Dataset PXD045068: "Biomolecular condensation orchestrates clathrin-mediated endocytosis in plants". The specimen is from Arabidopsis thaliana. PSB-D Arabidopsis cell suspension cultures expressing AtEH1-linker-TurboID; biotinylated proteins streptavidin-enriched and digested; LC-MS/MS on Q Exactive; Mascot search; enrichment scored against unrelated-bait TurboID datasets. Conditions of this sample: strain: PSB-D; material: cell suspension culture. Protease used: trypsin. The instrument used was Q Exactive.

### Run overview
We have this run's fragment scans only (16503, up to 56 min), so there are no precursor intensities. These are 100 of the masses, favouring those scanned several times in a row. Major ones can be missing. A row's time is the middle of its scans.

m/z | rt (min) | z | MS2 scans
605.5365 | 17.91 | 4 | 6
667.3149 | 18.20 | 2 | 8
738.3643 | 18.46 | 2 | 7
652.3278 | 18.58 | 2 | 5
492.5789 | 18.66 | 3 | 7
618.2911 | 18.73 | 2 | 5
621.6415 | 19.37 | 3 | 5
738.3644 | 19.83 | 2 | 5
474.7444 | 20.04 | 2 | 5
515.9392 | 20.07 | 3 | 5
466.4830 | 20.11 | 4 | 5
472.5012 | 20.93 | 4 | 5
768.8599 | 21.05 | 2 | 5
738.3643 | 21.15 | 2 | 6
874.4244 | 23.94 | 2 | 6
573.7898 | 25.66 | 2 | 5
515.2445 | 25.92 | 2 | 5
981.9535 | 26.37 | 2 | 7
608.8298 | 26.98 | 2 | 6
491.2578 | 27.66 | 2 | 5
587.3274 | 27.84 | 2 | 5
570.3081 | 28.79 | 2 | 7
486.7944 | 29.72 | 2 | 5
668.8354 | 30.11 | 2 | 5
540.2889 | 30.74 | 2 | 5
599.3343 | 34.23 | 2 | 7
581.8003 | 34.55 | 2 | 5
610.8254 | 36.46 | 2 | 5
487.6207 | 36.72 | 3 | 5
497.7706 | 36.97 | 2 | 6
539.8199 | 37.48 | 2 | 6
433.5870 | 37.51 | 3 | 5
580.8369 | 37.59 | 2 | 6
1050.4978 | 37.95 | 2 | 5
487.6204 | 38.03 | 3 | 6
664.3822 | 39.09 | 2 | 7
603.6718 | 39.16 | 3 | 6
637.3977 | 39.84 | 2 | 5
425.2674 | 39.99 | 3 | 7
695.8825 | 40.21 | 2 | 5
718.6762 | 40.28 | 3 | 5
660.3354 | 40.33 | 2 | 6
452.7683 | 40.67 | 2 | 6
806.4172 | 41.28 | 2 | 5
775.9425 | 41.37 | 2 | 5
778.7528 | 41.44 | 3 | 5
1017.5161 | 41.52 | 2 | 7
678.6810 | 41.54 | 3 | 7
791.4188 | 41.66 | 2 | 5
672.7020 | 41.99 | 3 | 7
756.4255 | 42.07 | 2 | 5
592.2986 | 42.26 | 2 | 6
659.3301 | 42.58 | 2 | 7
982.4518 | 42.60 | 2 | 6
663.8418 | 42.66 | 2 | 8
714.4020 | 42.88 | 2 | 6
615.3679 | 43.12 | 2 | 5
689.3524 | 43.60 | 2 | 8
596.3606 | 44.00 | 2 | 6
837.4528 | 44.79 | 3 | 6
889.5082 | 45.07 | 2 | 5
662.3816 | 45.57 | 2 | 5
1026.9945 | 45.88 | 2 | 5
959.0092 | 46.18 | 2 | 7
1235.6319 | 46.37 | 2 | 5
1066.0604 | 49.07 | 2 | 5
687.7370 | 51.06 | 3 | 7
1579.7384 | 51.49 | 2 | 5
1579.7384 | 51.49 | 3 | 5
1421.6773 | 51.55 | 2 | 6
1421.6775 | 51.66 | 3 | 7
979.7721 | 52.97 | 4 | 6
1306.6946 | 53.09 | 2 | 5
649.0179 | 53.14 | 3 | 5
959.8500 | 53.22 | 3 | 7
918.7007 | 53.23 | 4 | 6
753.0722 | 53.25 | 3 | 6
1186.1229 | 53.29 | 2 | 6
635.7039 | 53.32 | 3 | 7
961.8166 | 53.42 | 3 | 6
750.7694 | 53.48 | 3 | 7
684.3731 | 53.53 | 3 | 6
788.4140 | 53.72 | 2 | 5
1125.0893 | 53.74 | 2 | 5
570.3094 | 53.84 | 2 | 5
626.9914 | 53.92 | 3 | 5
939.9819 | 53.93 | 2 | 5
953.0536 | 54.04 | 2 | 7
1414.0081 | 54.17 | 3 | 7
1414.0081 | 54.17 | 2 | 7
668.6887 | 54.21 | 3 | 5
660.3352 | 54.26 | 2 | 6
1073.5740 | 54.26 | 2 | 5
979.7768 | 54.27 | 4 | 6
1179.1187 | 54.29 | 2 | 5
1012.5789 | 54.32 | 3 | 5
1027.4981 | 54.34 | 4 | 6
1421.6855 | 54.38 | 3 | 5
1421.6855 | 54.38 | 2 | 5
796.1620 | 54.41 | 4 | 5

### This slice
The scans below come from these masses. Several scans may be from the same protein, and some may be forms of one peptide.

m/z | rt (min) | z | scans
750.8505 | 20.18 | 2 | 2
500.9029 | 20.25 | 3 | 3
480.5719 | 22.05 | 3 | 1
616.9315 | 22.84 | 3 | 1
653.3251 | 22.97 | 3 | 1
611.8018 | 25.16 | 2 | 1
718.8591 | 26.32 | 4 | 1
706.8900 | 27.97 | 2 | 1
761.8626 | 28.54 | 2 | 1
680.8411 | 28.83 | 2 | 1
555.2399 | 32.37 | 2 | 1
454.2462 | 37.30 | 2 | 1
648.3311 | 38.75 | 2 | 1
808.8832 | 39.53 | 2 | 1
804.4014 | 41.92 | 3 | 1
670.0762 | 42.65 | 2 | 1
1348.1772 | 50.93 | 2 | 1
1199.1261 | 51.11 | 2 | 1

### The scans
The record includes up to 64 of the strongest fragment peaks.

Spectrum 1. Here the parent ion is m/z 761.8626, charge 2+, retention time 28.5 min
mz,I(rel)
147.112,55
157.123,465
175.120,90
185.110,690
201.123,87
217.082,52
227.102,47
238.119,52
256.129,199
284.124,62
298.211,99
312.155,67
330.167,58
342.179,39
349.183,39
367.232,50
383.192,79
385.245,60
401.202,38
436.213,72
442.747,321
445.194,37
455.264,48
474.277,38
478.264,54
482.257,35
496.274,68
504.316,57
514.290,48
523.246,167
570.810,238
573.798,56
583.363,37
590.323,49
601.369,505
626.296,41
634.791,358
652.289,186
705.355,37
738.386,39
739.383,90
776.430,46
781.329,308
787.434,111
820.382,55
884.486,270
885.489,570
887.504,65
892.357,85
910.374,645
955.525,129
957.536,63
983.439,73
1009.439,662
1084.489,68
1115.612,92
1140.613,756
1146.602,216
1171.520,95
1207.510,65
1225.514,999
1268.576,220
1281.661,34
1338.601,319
Ranked matches:
1) AIISEVEEESSSSR (confident)
Source protein: Protein BOBBER 1 (BOB1, Q9LV09)
Annotated peaks:
- y1, 175.120
- b3, 298.211
- ISE-H2O internal, 312.155
- ISE internal, 330.167
- y3, 349.183
- b4-H2O, 367.232
- b4, 385.245
- y4, 436.213
- SEVE internal, 445.194
- b5-H2O, 496.274
- b5, 514.290
- y5, 523.246
- y6, 652.289
- y7, 781.329
- y8-H2O, 892.357
- y8, 910.374
- y9, 1009.439
- y11-H2O, 1207.510
- y11, 1225.514
- y12, 1338.601

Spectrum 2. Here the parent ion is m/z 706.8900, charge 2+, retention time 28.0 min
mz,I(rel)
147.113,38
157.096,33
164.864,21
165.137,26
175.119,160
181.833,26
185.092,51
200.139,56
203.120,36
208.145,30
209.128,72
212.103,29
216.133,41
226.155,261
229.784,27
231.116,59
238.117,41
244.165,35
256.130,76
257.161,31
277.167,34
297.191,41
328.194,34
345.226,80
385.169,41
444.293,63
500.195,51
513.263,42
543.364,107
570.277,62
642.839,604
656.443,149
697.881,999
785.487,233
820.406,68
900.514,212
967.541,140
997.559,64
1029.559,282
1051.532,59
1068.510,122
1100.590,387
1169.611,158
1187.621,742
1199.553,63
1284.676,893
Ranked matches:
1) KPSAEDEIVVAVR (confident)
Source protein: Protein BOBBER 1 (BOB1, Q9LV09)
Annotated peaks:
- PS-CO internal, 157.096
- y1, 175.119
- PS internal, 185.092
- b2-H2O, 208.145
- b2-NH3, 209.128
- b2, 226.155
- PSA-H2O internal, 238.117
- PSA internal, 256.130
- y2-NH3, 257.161
- y3-NH3, 328.194
- y3, 345.226
- PSAE internal, 385.169
- y4, 444.293
- PSAED internal, 500.195
- b5, 513.263
- y5, 543.364
- y12^2+, 642.839
- y6, 656.443
- precursor-H2O^2+, 697.881
- y7, 785.487
- y8, 900.514
- y9, 1029.559
- b10-NH3, 1051.532
- y10, 1100.590
- y11-H2O, 1169.611
- y11, 1187.621
- y12, 1284.676

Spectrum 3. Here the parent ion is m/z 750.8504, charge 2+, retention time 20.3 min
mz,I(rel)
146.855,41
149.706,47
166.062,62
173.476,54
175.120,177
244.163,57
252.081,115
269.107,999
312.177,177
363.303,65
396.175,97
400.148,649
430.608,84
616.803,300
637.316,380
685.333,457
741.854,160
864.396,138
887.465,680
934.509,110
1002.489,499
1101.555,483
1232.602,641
Ranked matches:
1) MHMVDHITSHHR (confident)
Source protein: Protein DEHYDRATION-INDUCED 19 homolog 2 (DI19-2, Q8GWK1)
Annotated peaks:
- y1, 175.120
- b2, 269.107
- y2, 312.177
- b3, 400.148
- y10^2+, 616.803
- y5, 637.316
- y11^2+, 685.333
- precursor-H2O^2+, 741.854
- b7, 864.396
- y7, 887.465
- y8, 1002.489
- y9, 1101.555
- y10, 1232.602

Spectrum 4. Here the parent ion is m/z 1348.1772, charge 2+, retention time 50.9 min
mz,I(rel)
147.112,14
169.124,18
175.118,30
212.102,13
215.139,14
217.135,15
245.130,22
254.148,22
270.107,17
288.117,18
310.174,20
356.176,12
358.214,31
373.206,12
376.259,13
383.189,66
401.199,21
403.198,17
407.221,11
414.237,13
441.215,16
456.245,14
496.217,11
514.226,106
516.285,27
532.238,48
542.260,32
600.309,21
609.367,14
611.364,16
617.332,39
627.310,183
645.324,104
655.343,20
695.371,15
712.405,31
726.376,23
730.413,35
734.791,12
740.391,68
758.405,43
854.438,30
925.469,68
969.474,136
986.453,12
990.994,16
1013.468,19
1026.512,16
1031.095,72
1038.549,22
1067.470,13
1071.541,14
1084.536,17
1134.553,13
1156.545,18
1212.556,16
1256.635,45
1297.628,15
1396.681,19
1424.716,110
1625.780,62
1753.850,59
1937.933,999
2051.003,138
Ranked matches:
1) EGTIMLLPSGASNPASMIAQALTMYK (confident)
Source protein: hypothetical protein (AT9943_LOCUS16861, A0A7G2F177)
Annotated peaks:
- y1, 147.112
- NP internal, 212.102
- TI internal, 215.139
- IM-CO internal, 217.135
- IM internal, 245.130
- b3-H2O, 270.107
- b3, 288.117
- y2, 310.174
- IML internal, 358.214
- a4, 373.206
- b4-H2O, 383.189
- b4, 401.199
- GTIM internal, 403.198
- y3, 441.215
- b5-H2O, 514.226
- b5, 532.238
- y4, 542.260
- a6, 617.332
- b6-H2O, 627.310
- b6, 645.324
- y5, 655.343
- y6, 726.376
- a7, 730.413
- b7-H2O, 740.391
- b7, 758.405
- y7, 854.438
- y8, 925.469
- y19^2+, 969.474
- y9, 1038.549
- y11, 1256.635
- y13, 1424.716
- y15, 1625.780
- y17, 1753.850
- y19, 1937.933
- y20, 2051.003

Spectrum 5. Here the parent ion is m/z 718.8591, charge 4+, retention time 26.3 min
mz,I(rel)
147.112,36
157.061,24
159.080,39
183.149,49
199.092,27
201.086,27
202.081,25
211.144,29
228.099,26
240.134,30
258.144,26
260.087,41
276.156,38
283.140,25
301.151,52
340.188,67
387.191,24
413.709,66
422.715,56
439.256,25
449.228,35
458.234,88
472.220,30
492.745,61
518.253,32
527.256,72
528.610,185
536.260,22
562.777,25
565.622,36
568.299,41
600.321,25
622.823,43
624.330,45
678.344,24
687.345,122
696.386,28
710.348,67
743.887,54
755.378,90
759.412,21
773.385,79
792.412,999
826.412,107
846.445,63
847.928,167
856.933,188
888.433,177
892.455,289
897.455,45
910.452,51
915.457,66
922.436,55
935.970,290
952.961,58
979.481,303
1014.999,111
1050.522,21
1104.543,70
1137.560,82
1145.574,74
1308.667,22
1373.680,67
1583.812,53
Ranked matches:
1) ESVKPTMAASSAEPIEVEKPKEEEEK (confident)
Source protein: a variant or close relative of Protein BOBBER 1 (BOB1, Q9LV09)
Annotated peaks:
- y1, 147.112
- PI-CO internal, 183.149
- AE internal, 201.086
- PI internal, 211.144
- y2-H2O, 258.144
- y2, 276.156
- EPI internal, 340.188
- y3-H2O, 387.191
- b8-H2O^2+, 413.709
- b8^2+, 422.715
- PIEV internal, 439.256
- b9-H2O^2+, 449.228
- b9^2+, 458.234
- PTMAA internal, 472.220
- b10-H2O^2+, 492.745
- y13^3+, 528.610
- b11-H2O^2+, 536.260
- PIEVE internal, 568.299
- y10^2+, 622.823
- b6-H2O, 624.330
- y11-H2O^2+, 678.344
- y11^2+, 687.345
- y12^2+, 743.887
- b7-H2O, 755.378
- b7, 773.385
- y13^2+, 792.412
- b8-H2O, 826.412
- y14-H2O^2+, 847.928
- y14^2+, 856.933
- y7, 888.433
- y15^2+, 892.455
- b9-H2O, 897.455
- b9, 915.457
- y16^2+, 935.970
- y17^2+, 979.481
- y18^2+, 1014.999
- y19^2+, 1050.522
- y9, 1145.574
- y11, 1373.680
- y13, 1583.812

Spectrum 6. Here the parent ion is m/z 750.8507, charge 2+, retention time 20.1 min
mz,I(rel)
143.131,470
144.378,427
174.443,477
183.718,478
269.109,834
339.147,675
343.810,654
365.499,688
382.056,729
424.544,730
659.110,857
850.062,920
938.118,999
Ranked matches:
1) MHMVDHITSHHR (possible)
Source protein: Protein DEHYDRATION-INDUCED 19 homolog 2 (DI19-2, Q8GWK1), if the peptide is right
Annotated peaks:
- b2, 269.109

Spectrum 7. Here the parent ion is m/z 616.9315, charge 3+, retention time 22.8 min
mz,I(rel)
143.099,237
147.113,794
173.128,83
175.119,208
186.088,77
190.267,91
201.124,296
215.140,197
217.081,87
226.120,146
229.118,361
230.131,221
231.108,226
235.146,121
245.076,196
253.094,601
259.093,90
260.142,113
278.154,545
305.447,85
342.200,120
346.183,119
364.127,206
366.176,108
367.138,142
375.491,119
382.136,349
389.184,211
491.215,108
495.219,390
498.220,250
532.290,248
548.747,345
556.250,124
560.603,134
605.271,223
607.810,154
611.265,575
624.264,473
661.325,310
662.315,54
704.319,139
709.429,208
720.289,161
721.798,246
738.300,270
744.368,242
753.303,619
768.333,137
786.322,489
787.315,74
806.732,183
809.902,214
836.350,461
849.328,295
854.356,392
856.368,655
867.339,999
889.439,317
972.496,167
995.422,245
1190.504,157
Ranked matches:
1) HDELEETKEESDEMK (confident)
Source protein: Auxilin-like protein 1 (AUL1, Q9FWS1)
Annotated peaks:
- y1, 147.113
- ES internal, 217.081
- DE internal, 245.076
- b2, 253.094
- EE internal, 259.093
- y2-H2O, 260.142
- y2, 278.154
- b3-H2O, 364.127
- b3, 382.136
- y3-H2O, 389.184
- b4, 495.219
- y8^2+, 498.220
- y9^2+, 548.747
- b9^2+, 556.250
- precursor-NH3^3+, 611.265
- b5, 624.264
- y6-H2O, 720.289
- b12^2+, 721.798
- y6, 738.300
- b6, 753.303
- b13^2+, 786.322
- b7-H2O, 836.350
- y7-H2O, 849.328
- b7, 854.356
- y14^2+, 856.368
- y7, 867.339
- y8, 995.422

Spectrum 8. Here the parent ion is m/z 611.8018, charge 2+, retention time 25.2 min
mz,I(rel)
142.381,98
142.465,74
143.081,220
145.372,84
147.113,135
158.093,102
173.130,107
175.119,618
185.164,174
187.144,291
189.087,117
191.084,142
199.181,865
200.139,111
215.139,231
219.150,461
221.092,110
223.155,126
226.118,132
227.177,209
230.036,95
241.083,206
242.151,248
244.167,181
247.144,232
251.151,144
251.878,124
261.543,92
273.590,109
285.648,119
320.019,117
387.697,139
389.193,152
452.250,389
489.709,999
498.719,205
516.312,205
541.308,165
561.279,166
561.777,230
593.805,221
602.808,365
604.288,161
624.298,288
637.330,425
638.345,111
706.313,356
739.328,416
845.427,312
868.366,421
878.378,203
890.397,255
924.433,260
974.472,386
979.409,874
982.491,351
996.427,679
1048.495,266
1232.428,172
Ranked matches:
1) LLQEDGDSFAK (confident)
Source protein: Protein NETWORKED 2D (NET2D, F4IJK1)
Annotated peaks:
- y1, 147.113
- a2, 199.181
- y2-H2O, 200.139
- b2, 227.177
- y4, 452.250
- y9-H2O^2+, 489.709
- y9^2+, 498.719
- y6, 624.298
- y7, 739.328
- y8, 868.366
- y9-NH3, 979.409
- y9, 996.427

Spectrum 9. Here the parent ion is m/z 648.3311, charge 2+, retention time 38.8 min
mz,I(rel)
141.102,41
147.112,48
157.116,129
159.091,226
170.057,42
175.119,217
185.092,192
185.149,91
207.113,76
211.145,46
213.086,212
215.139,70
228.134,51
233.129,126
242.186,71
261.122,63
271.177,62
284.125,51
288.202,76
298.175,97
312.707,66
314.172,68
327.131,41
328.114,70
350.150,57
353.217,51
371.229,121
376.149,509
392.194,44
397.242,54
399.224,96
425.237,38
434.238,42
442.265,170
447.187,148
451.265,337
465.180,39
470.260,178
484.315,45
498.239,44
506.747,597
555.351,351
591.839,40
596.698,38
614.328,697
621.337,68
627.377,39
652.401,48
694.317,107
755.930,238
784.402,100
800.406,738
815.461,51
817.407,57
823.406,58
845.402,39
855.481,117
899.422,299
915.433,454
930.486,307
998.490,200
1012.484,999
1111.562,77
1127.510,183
Ranked matches:
1) SPLVDYGEIFR (probable)
Source protein: Auxilin-like protein 1 (AUL1, Q9FWS1)
Annotated peaks:
- y1, 175.119
- b2, 185.092
- b3, 298.175
- b4, 397.242
- y5, 621.337
- y6, 784.402
- y7, 899.422
- y8, 998.490
- y9, 1111.562

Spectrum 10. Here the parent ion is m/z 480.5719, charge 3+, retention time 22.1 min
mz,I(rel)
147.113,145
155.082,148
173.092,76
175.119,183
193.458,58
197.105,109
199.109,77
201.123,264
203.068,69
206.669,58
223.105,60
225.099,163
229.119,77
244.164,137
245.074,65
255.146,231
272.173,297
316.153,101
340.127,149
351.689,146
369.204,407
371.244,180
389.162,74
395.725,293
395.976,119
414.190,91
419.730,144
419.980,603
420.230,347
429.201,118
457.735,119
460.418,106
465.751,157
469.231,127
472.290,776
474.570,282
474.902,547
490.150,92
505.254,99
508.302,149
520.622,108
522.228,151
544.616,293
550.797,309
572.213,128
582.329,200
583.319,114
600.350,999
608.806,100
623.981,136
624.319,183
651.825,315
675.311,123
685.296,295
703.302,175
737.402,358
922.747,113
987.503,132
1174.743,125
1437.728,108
Ranked matches:
1) HSDISYHQTVPR (confident)
Source protein: Auxilin-like protein 1 (AUL1, Q9FWS1)
Annotated peaks:
- y1, 175.119
- a2, 197.105
- IS internal, 201.123
- SD internal, 203.068
- b2, 225.099
- DI internal, 229.119
- y2-NH3, 255.146
- y2, 272.173
- SDI internal, 316.153
- b3, 340.127
- y6^2+, 369.204
- y3, 371.244
- y4, 472.290
- precursor-H2O^3+, 474.570
- precursor-NH3^3+, 474.902
- b5-H2O, 522.228
- y9^2+, 550.797
- y5-H2O, 582.329
- y5-NH3, 583.319
- y5, 600.350
- y11^2+, 651.825
- a6, 675.311
- b6-H2O, 685.296
- b6, 703.302
- y6, 737.402
- y8, 987.503

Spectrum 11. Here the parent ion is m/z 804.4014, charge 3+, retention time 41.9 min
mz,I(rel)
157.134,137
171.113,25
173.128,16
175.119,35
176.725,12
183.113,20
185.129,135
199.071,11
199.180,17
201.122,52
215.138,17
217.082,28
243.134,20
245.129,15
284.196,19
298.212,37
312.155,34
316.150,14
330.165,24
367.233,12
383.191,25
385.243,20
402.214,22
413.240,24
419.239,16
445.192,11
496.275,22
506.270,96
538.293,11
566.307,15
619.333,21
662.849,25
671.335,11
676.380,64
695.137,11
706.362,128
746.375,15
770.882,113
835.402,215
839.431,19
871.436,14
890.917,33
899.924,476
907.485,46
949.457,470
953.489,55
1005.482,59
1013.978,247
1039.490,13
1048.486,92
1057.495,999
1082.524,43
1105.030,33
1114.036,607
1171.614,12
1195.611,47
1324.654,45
Against scan 1, this peptide measures about 888.47 Da heavier. The peaks in common include that scan's b3, b4 and y1.
Ranked matches:
1) AIISEVEEESSSSRPMIFPFR (confident)
Source protein: Protein BOBBER 1 (BOB1, Q9LV09)
Annotated peaks:
- a2, 157.134
- IS-CO internal, 173.128
- y1, 175.119
- IS-H2O internal, 183.113
- b2, 185.129
- SE-H2O internal, 199.071
- IS internal, 201.122
- SE internal, 217.082
- FP internal, 245.129
- b3, 298.212
- ISE-H2O internal, 312.155
- SEV internal, 316.150
- ISE internal, 330.165
- b4-H2O, 367.233
- b4, 385.243
- y3-NH3, 402.214
- y3, 419.239
- SEVE internal, 445.192
- b5-H2O, 496.275
- y4, 566.307
- y10^2+, 619.333
- y11^2+, 662.849
- y12^2+, 706.362
- y13^2+, 770.882
- y14^2+, 835.402
- b8, 871.436
- y15-H2O^2+, 890.917
- y15^2+, 899.924
- y7, 907.485
- y16^2+, 949.457
- y17^2+, 1013.978
- y18-H2O^2+, 1048.486
- y18^2+, 1057.495
- y19-H2O^2+, 1105.030
- y19^2+, 1114.036

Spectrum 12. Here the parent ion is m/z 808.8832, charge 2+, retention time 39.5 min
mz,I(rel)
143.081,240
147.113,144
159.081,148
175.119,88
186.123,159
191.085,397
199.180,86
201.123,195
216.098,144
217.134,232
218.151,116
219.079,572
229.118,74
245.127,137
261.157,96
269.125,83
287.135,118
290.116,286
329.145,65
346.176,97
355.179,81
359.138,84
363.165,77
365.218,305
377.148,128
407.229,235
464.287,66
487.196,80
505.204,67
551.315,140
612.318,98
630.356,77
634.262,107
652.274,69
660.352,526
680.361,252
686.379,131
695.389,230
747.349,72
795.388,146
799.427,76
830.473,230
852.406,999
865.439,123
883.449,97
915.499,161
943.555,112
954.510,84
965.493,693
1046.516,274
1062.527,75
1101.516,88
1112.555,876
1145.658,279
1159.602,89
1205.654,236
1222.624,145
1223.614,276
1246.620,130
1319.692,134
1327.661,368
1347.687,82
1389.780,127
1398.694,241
Ranked matches:
1) SMASQFLGDESVFAK (confident)
Source protein: Protein NETWORKED 2D (NET2D, F4IJK1)
Annotated peaks:
- y1, 147.113
- a2, 191.085
- y2-NH3, 201.123
- SQ internal, 216.098
- y2, 218.151
- b2, 219.079
- FL internal, 261.157
- ASQ-H2O internal, 269.125
- ASQ internal, 287.135
- b3, 290.116
- b4-H2O, 359.138
- SQF internal, 363.165
- y3, 365.218
- b4, 377.148
- y4, 464.287
- b5-H2O, 487.196
- b5, 505.204
- y5, 551.315
- b6-H2O, 634.262
- b6, 652.274
- y6, 680.361
- b7-H2O, 747.349
- y7, 795.388
- y8, 852.406
- y9, 965.493
- y10, 1112.555
- y11-H2O, 1222.624
- y12, 1327.661
- y13, 1398.694

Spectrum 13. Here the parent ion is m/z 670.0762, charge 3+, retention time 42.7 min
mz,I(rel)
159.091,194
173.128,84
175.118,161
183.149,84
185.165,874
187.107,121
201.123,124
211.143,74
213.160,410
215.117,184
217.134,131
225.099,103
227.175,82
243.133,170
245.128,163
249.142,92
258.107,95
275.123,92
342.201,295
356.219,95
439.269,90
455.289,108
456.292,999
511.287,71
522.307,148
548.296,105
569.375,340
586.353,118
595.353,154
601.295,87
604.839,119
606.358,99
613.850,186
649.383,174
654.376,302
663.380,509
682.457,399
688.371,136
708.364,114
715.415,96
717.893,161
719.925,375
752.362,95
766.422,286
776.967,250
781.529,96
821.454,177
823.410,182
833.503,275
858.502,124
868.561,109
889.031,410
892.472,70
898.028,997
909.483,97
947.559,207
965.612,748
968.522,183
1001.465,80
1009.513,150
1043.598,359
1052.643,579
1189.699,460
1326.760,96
Ranked matches: no confident match

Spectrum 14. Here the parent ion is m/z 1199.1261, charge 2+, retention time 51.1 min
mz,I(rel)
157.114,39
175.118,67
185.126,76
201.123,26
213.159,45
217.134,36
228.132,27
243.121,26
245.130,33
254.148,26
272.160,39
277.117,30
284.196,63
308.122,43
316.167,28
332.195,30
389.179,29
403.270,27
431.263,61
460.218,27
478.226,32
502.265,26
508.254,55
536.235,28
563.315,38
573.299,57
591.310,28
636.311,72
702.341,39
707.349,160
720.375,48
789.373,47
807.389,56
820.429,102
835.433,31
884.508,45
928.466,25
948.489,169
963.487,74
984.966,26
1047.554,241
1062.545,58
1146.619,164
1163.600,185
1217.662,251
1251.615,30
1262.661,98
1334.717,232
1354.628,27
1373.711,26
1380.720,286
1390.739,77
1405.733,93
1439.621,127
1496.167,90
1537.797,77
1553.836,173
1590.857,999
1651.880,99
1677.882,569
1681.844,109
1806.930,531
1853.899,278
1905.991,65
Ranked matches:
1) LASYGVESPIYAVVQLAQTTMR (confident)
Source protein: hypothetical protein (AT9943_LOCUS16861, A0A7G2F177)
Annotated peaks:
- y1, 175.118
- b2, 185.126
- VQ internal, 228.132
- b3-H2O, 254.148
- b3, 272.160
- SYG internal, 308.122
- y4, 508.254
- a6, 563.315
- b6-H2O, 573.299
- b6, 591.310
- y5, 636.311
- b7-H2O, 702.341
- y6, 707.349
- b8-H2O, 789.373
- b8, 807.389
- y7, 820.429
- y8, 948.489
- y9, 1047.554
- y10, 1146.619
- y11, 1217.662
- b12, 1251.615
- y12, 1380.720
- y14, 1590.857
- y15, 1677.882
- y16, 1806.930
- y17, 1905.991

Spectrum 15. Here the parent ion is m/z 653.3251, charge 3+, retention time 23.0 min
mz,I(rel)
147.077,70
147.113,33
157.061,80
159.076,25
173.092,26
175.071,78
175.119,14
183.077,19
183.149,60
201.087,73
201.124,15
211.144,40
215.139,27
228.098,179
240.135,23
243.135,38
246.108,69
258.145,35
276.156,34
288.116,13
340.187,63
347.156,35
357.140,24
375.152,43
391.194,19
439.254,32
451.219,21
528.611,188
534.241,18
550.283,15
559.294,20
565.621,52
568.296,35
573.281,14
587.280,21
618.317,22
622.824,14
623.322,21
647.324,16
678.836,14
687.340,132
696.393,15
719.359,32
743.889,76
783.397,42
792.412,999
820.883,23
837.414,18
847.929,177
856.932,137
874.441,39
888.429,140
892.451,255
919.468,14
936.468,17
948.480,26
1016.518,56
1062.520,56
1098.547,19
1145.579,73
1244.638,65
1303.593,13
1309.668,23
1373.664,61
Relative to scan 5, the neutral mass is about 914.45 Da lighter. Shared peaks include that scan's y7, y9, y10^2+, y11^2+, y12^2+, y13^2+, y14^2+ and y15^2+.
Ranked matches:
1) SSAEPIEVEKPKEEEEK (confident)
Source protein: Protein BOBBER 1 (BOB1, Q9LV09)
Annotated peaks:
- a2, 147.077
- y1, 147.113
- b2-H2O, 157.061
- SA internal, 159.076
- AE-CO internal, 173.092
- b2, 175.071
- AE-H2O internal, 183.077
- PI-CO internal, 183.149
- AE internal, 201.087
- PI internal, 211.144
- IE-CO internal, 215.139
- b3-H2O, 228.098
- IE internal, 243.135
- b3, 246.108
- y2-H2O, 258.145
- y2, 276.156
- EPI internal, 340.187
- a4, 347.156
- b4-H2O, 357.140
- b4, 375.152
- PIEV internal, 439.254
- y4, 534.241
- PIEVE internal, 568.296
- y9^2+, 573.281
- y10^2+, 622.824
- y10^2+ isotope, 623.322
- precursor-H2O^3+, 647.324
- y11-NH3^2+, 678.836
- y11^2+, 687.340
- PIEVEK internal, 696.393
- y12^2+, 743.889
- y13^2+, 792.412
- y14-H2O^2+, 847.929
- y14^2+, 856.932
- y7, 888.429
- y15^2+, 892.451
- y8, 1016.518
- y9, 1145.579
- y10, 1244.638

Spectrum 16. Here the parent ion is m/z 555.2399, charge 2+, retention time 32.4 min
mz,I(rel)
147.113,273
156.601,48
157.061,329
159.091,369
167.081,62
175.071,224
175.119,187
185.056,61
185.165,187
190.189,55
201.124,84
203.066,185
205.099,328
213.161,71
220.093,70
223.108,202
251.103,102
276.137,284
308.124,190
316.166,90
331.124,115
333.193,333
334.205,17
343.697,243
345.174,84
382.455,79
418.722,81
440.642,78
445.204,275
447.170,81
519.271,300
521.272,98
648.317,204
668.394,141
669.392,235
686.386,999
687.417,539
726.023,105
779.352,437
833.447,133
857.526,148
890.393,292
Ranked matches:
1) SDQMEWWK (confident)
Source protein: Protein BOBBER 1 (BOB1, Q9LV09)
Annotated peaks:
- y1, 147.113
- imm W, 159.091
- a2, 175.071
- b2-H2O, 185.056
- b2, 203.066
- y2-NH3, 316.166
- b3, 331.124
- y2, 333.193
- y6-H2O^2+, 445.204
- MEW internal, 447.170
- y3, 519.271
- y4, 648.317
- y5, 779.352
- y6-NH3, 890.393

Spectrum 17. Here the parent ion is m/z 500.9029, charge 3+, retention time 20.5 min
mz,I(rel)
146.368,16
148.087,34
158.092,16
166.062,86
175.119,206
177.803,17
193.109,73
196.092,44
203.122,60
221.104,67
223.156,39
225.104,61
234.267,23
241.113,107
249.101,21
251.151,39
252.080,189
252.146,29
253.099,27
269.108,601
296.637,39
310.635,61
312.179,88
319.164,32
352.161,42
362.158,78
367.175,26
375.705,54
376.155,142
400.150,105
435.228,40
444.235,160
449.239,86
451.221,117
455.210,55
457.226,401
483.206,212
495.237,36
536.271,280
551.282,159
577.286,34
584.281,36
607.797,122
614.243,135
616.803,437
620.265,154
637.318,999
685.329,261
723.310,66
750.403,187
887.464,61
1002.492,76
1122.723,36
The same neutral mass as scan 3, at another charge and at about the same time. Shared peaks include scan 3's b3, y1, y2, y5, y7, y8, y10^2+ and y11^2+.
Ranked matches:
1) MHMVDHITSHHR (confident)
Source protein: Protein DEHYDRATION-INDUCED 19 homolog 2 (DI19-2, Q8GWK1)
Annotated peaks:
- y1-NH3, 158.092
- y1, 175.119
- HI-CO internal, 223.156
- a2, 241.113
- HI internal, 251.151
- b2, 269.108
- y2, 312.179
- y5^2+, 319.164
- VDH internal, 352.161
- SHH internal, 362.158
- y6^2+, 375.705
- b6^2+, 376.155
- b3, 400.150
- y7-H2O^2+, 435.228
- y7^2+, 444.235
- y3, 449.239
- y11^3+, 457.226
- HMVD internal, 483.206
- y4, 536.271
- y9^2+, 551.282
- y10-H2O^2+, 607.797
- b5, 614.243
- y10^2+, 616.803
- y5, 637.318
- y11^2+, 685.329
- y6, 750.403
- y7, 887.464
- y8, 1002.492

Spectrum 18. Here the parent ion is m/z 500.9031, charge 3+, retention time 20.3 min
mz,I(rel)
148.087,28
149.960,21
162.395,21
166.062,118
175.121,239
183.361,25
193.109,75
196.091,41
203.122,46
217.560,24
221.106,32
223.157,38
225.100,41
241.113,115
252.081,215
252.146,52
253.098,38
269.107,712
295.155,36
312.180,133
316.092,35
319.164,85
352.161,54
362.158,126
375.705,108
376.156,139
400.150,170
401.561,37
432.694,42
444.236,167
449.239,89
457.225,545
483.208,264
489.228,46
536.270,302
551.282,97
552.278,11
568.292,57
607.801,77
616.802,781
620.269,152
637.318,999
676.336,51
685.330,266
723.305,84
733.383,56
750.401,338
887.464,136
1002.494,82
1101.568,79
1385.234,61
Same precursor as scan 17 and at about the same time. Recurring here: scan 17's y6^2+, y7, y7^2+, y8, y9^2+, y10^2+, y11^2+ and y11^3+.
Ranked matches:
1) MHMVDHITSHHR (confident)
Source protein: Protein DEHYDRATION-INDUCED 19 homolog 2 (DI19-2, Q8GWK1)
Annotated peaks:
- y1, 175.121
- SH internal, 225.100
- a2, 241.113
- b2, 269.107
- y2-NH3, 295.155
- y2, 312.180
- y5^2+, 319.164
- VDH internal, 352.161
- SHH internal, 362.158
- y6^2+, 375.705
- b6^2+, 376.156
- b3, 400.150
- b7^2+, 432.694
- y7^2+, 444.236
- y3, 449.239
- y11^3+, 457.225
- y4, 536.270
- y9^2+, 551.282
- y10-H2O^2+, 607.801
- y10^2+, 616.802
- y5, 637.318
- y11-H2O^2+, 676.336
- y11^2+, 685.330
- y6-NH3, 733.383
- y6, 750.401
- y7, 887.464
- y8, 1002.494
- y9, 1101.568

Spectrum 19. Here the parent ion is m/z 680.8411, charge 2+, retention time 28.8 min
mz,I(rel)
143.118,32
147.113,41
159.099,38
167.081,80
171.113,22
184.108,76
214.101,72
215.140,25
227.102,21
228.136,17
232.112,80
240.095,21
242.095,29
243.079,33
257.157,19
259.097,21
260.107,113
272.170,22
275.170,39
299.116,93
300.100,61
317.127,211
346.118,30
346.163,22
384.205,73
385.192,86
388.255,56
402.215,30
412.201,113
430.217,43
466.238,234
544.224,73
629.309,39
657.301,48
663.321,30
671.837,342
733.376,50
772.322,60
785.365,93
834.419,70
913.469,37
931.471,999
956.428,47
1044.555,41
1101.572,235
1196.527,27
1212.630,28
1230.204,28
Ranked matches:
1) QMGLPTSEELQK (confident)
Source protein: Protein BOBBER 1 (BOB1, Q9LV09)
Annotated peaks:
- GL-CO internal, 143.118
- y1, 147.113
- GL internal, 171.113
- a2, 232.112
- b2-H2O, 242.095
- b2-NH3, 243.079
- b2, 260.107
- y2, 275.170
- b3-H2O, 299.116
- b3-NH3, 300.100
- b3, 317.127
- y3, 388.255
- a4, 402.215
- b4-H2O, 412.201
- b4, 430.217
- y8^2+, 466.238
- PTSEE internal, 544.224
- y5-NH3, 629.309
- precursor-H2O^2+, 671.837
- y6, 733.376
- y7, 834.419
- y8-H2O, 913.469
- y8, 931.471
- y9, 1044.555
- y10, 1101.572

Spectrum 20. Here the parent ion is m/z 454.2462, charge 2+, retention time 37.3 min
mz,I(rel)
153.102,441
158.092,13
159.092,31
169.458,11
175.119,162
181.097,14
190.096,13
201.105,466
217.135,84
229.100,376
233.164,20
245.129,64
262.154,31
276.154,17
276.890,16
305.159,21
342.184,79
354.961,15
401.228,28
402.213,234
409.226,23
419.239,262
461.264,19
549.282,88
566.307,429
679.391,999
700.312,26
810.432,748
Compared with scan 11, this peptide measures about 1503.70 Da lighter. Recurring here: that scan's y1, y3 and y4.
Ranked matches:
1) PMIFPFR (confident)
Source protein: Protein BOBBER 1 (BOB1, Q9LV09)
Annotated peaks:
- y1-NH3, 158.092
- y1, 175.119
- a2, 201.105
- MI-CO internal, 217.135
- b2, 229.100
- MI internal, 245.129
- y2-NH3, 305.159
- b3, 342.184
- y3-H2O, 401.228
- y3-NH3, 402.213
- y3, 419.239
- y4-NH3, 549.282
- y4, 566.307
- y5, 679.391
- y6, 810.432

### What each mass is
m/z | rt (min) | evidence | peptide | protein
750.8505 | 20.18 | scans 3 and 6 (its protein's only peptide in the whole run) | MHMVDHITSHHR | DI19-2 (rests on one peptide)
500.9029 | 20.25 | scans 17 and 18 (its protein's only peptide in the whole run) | MHMVDHITSHHR | DI19-2 (rests on one peptide)
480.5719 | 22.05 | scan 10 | HSDISYHQTVPR | AUL1
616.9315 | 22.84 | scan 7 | HDELEETKEESDEMK | AUL1
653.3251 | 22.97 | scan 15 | SSAEPIEVEKPKEEEEK | BOB1
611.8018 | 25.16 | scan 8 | LLQEDGDSFAK | NET2D
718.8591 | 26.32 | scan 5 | ESVKPTMAASSAEPIEVEKPKEEEEK | a variant or close relative of BOB1
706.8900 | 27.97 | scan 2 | KPSAEDEIVVAVR | BOB1
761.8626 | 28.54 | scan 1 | AIISEVEEESSSSR | BOB1
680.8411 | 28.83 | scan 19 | QMGLPTSEELQK | BOB1
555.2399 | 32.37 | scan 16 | SDQMEWWK | BOB1
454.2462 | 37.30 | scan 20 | PMIFPFR | BOB1
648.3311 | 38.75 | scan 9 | SPLVDYGEIFR | AUL1
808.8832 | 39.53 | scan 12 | SMASQFLGDESVFAK | NET2D
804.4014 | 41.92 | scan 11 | AIISEVEEESSSSRPMIFPFR | BOB1
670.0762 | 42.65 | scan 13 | unknown | -
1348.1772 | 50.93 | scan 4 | EGTIMLLPSGASNPASMIAQALTMYK | hypothetical protein (A0A7G2F177)
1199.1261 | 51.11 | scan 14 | LASYGVESPIYAVVQLAQTTMR | hypothetical protein (A0A7G2F177)

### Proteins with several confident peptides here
- Scans 1, 2, 5, 11, 15, 16, 19 and 20: 8 peptides of Protein BOBBER 1 (BOB1, Q9LV09) or of its close relatives.
- Scans 4 and 14: 2 peptides of hypothetical protein (AT9943_LOCUS16861, A0A7G2F177). These scans cover residues 139-160 and 317-342 of its 589 residues.
- Scans 7, 9 and 10: 3 peptides of Auxilin-like protein 1 (AUL1, Q9FWS1). These scans cover residues 44-54, 150-161 and 1016-1030 of its 1450 residues.
- Scans 8 and 12: 2 peptides of Protein NETWORKED 2D (NET2D, F4IJK1). These scans cover residues 43-53 and 289-303 of its 947 residues.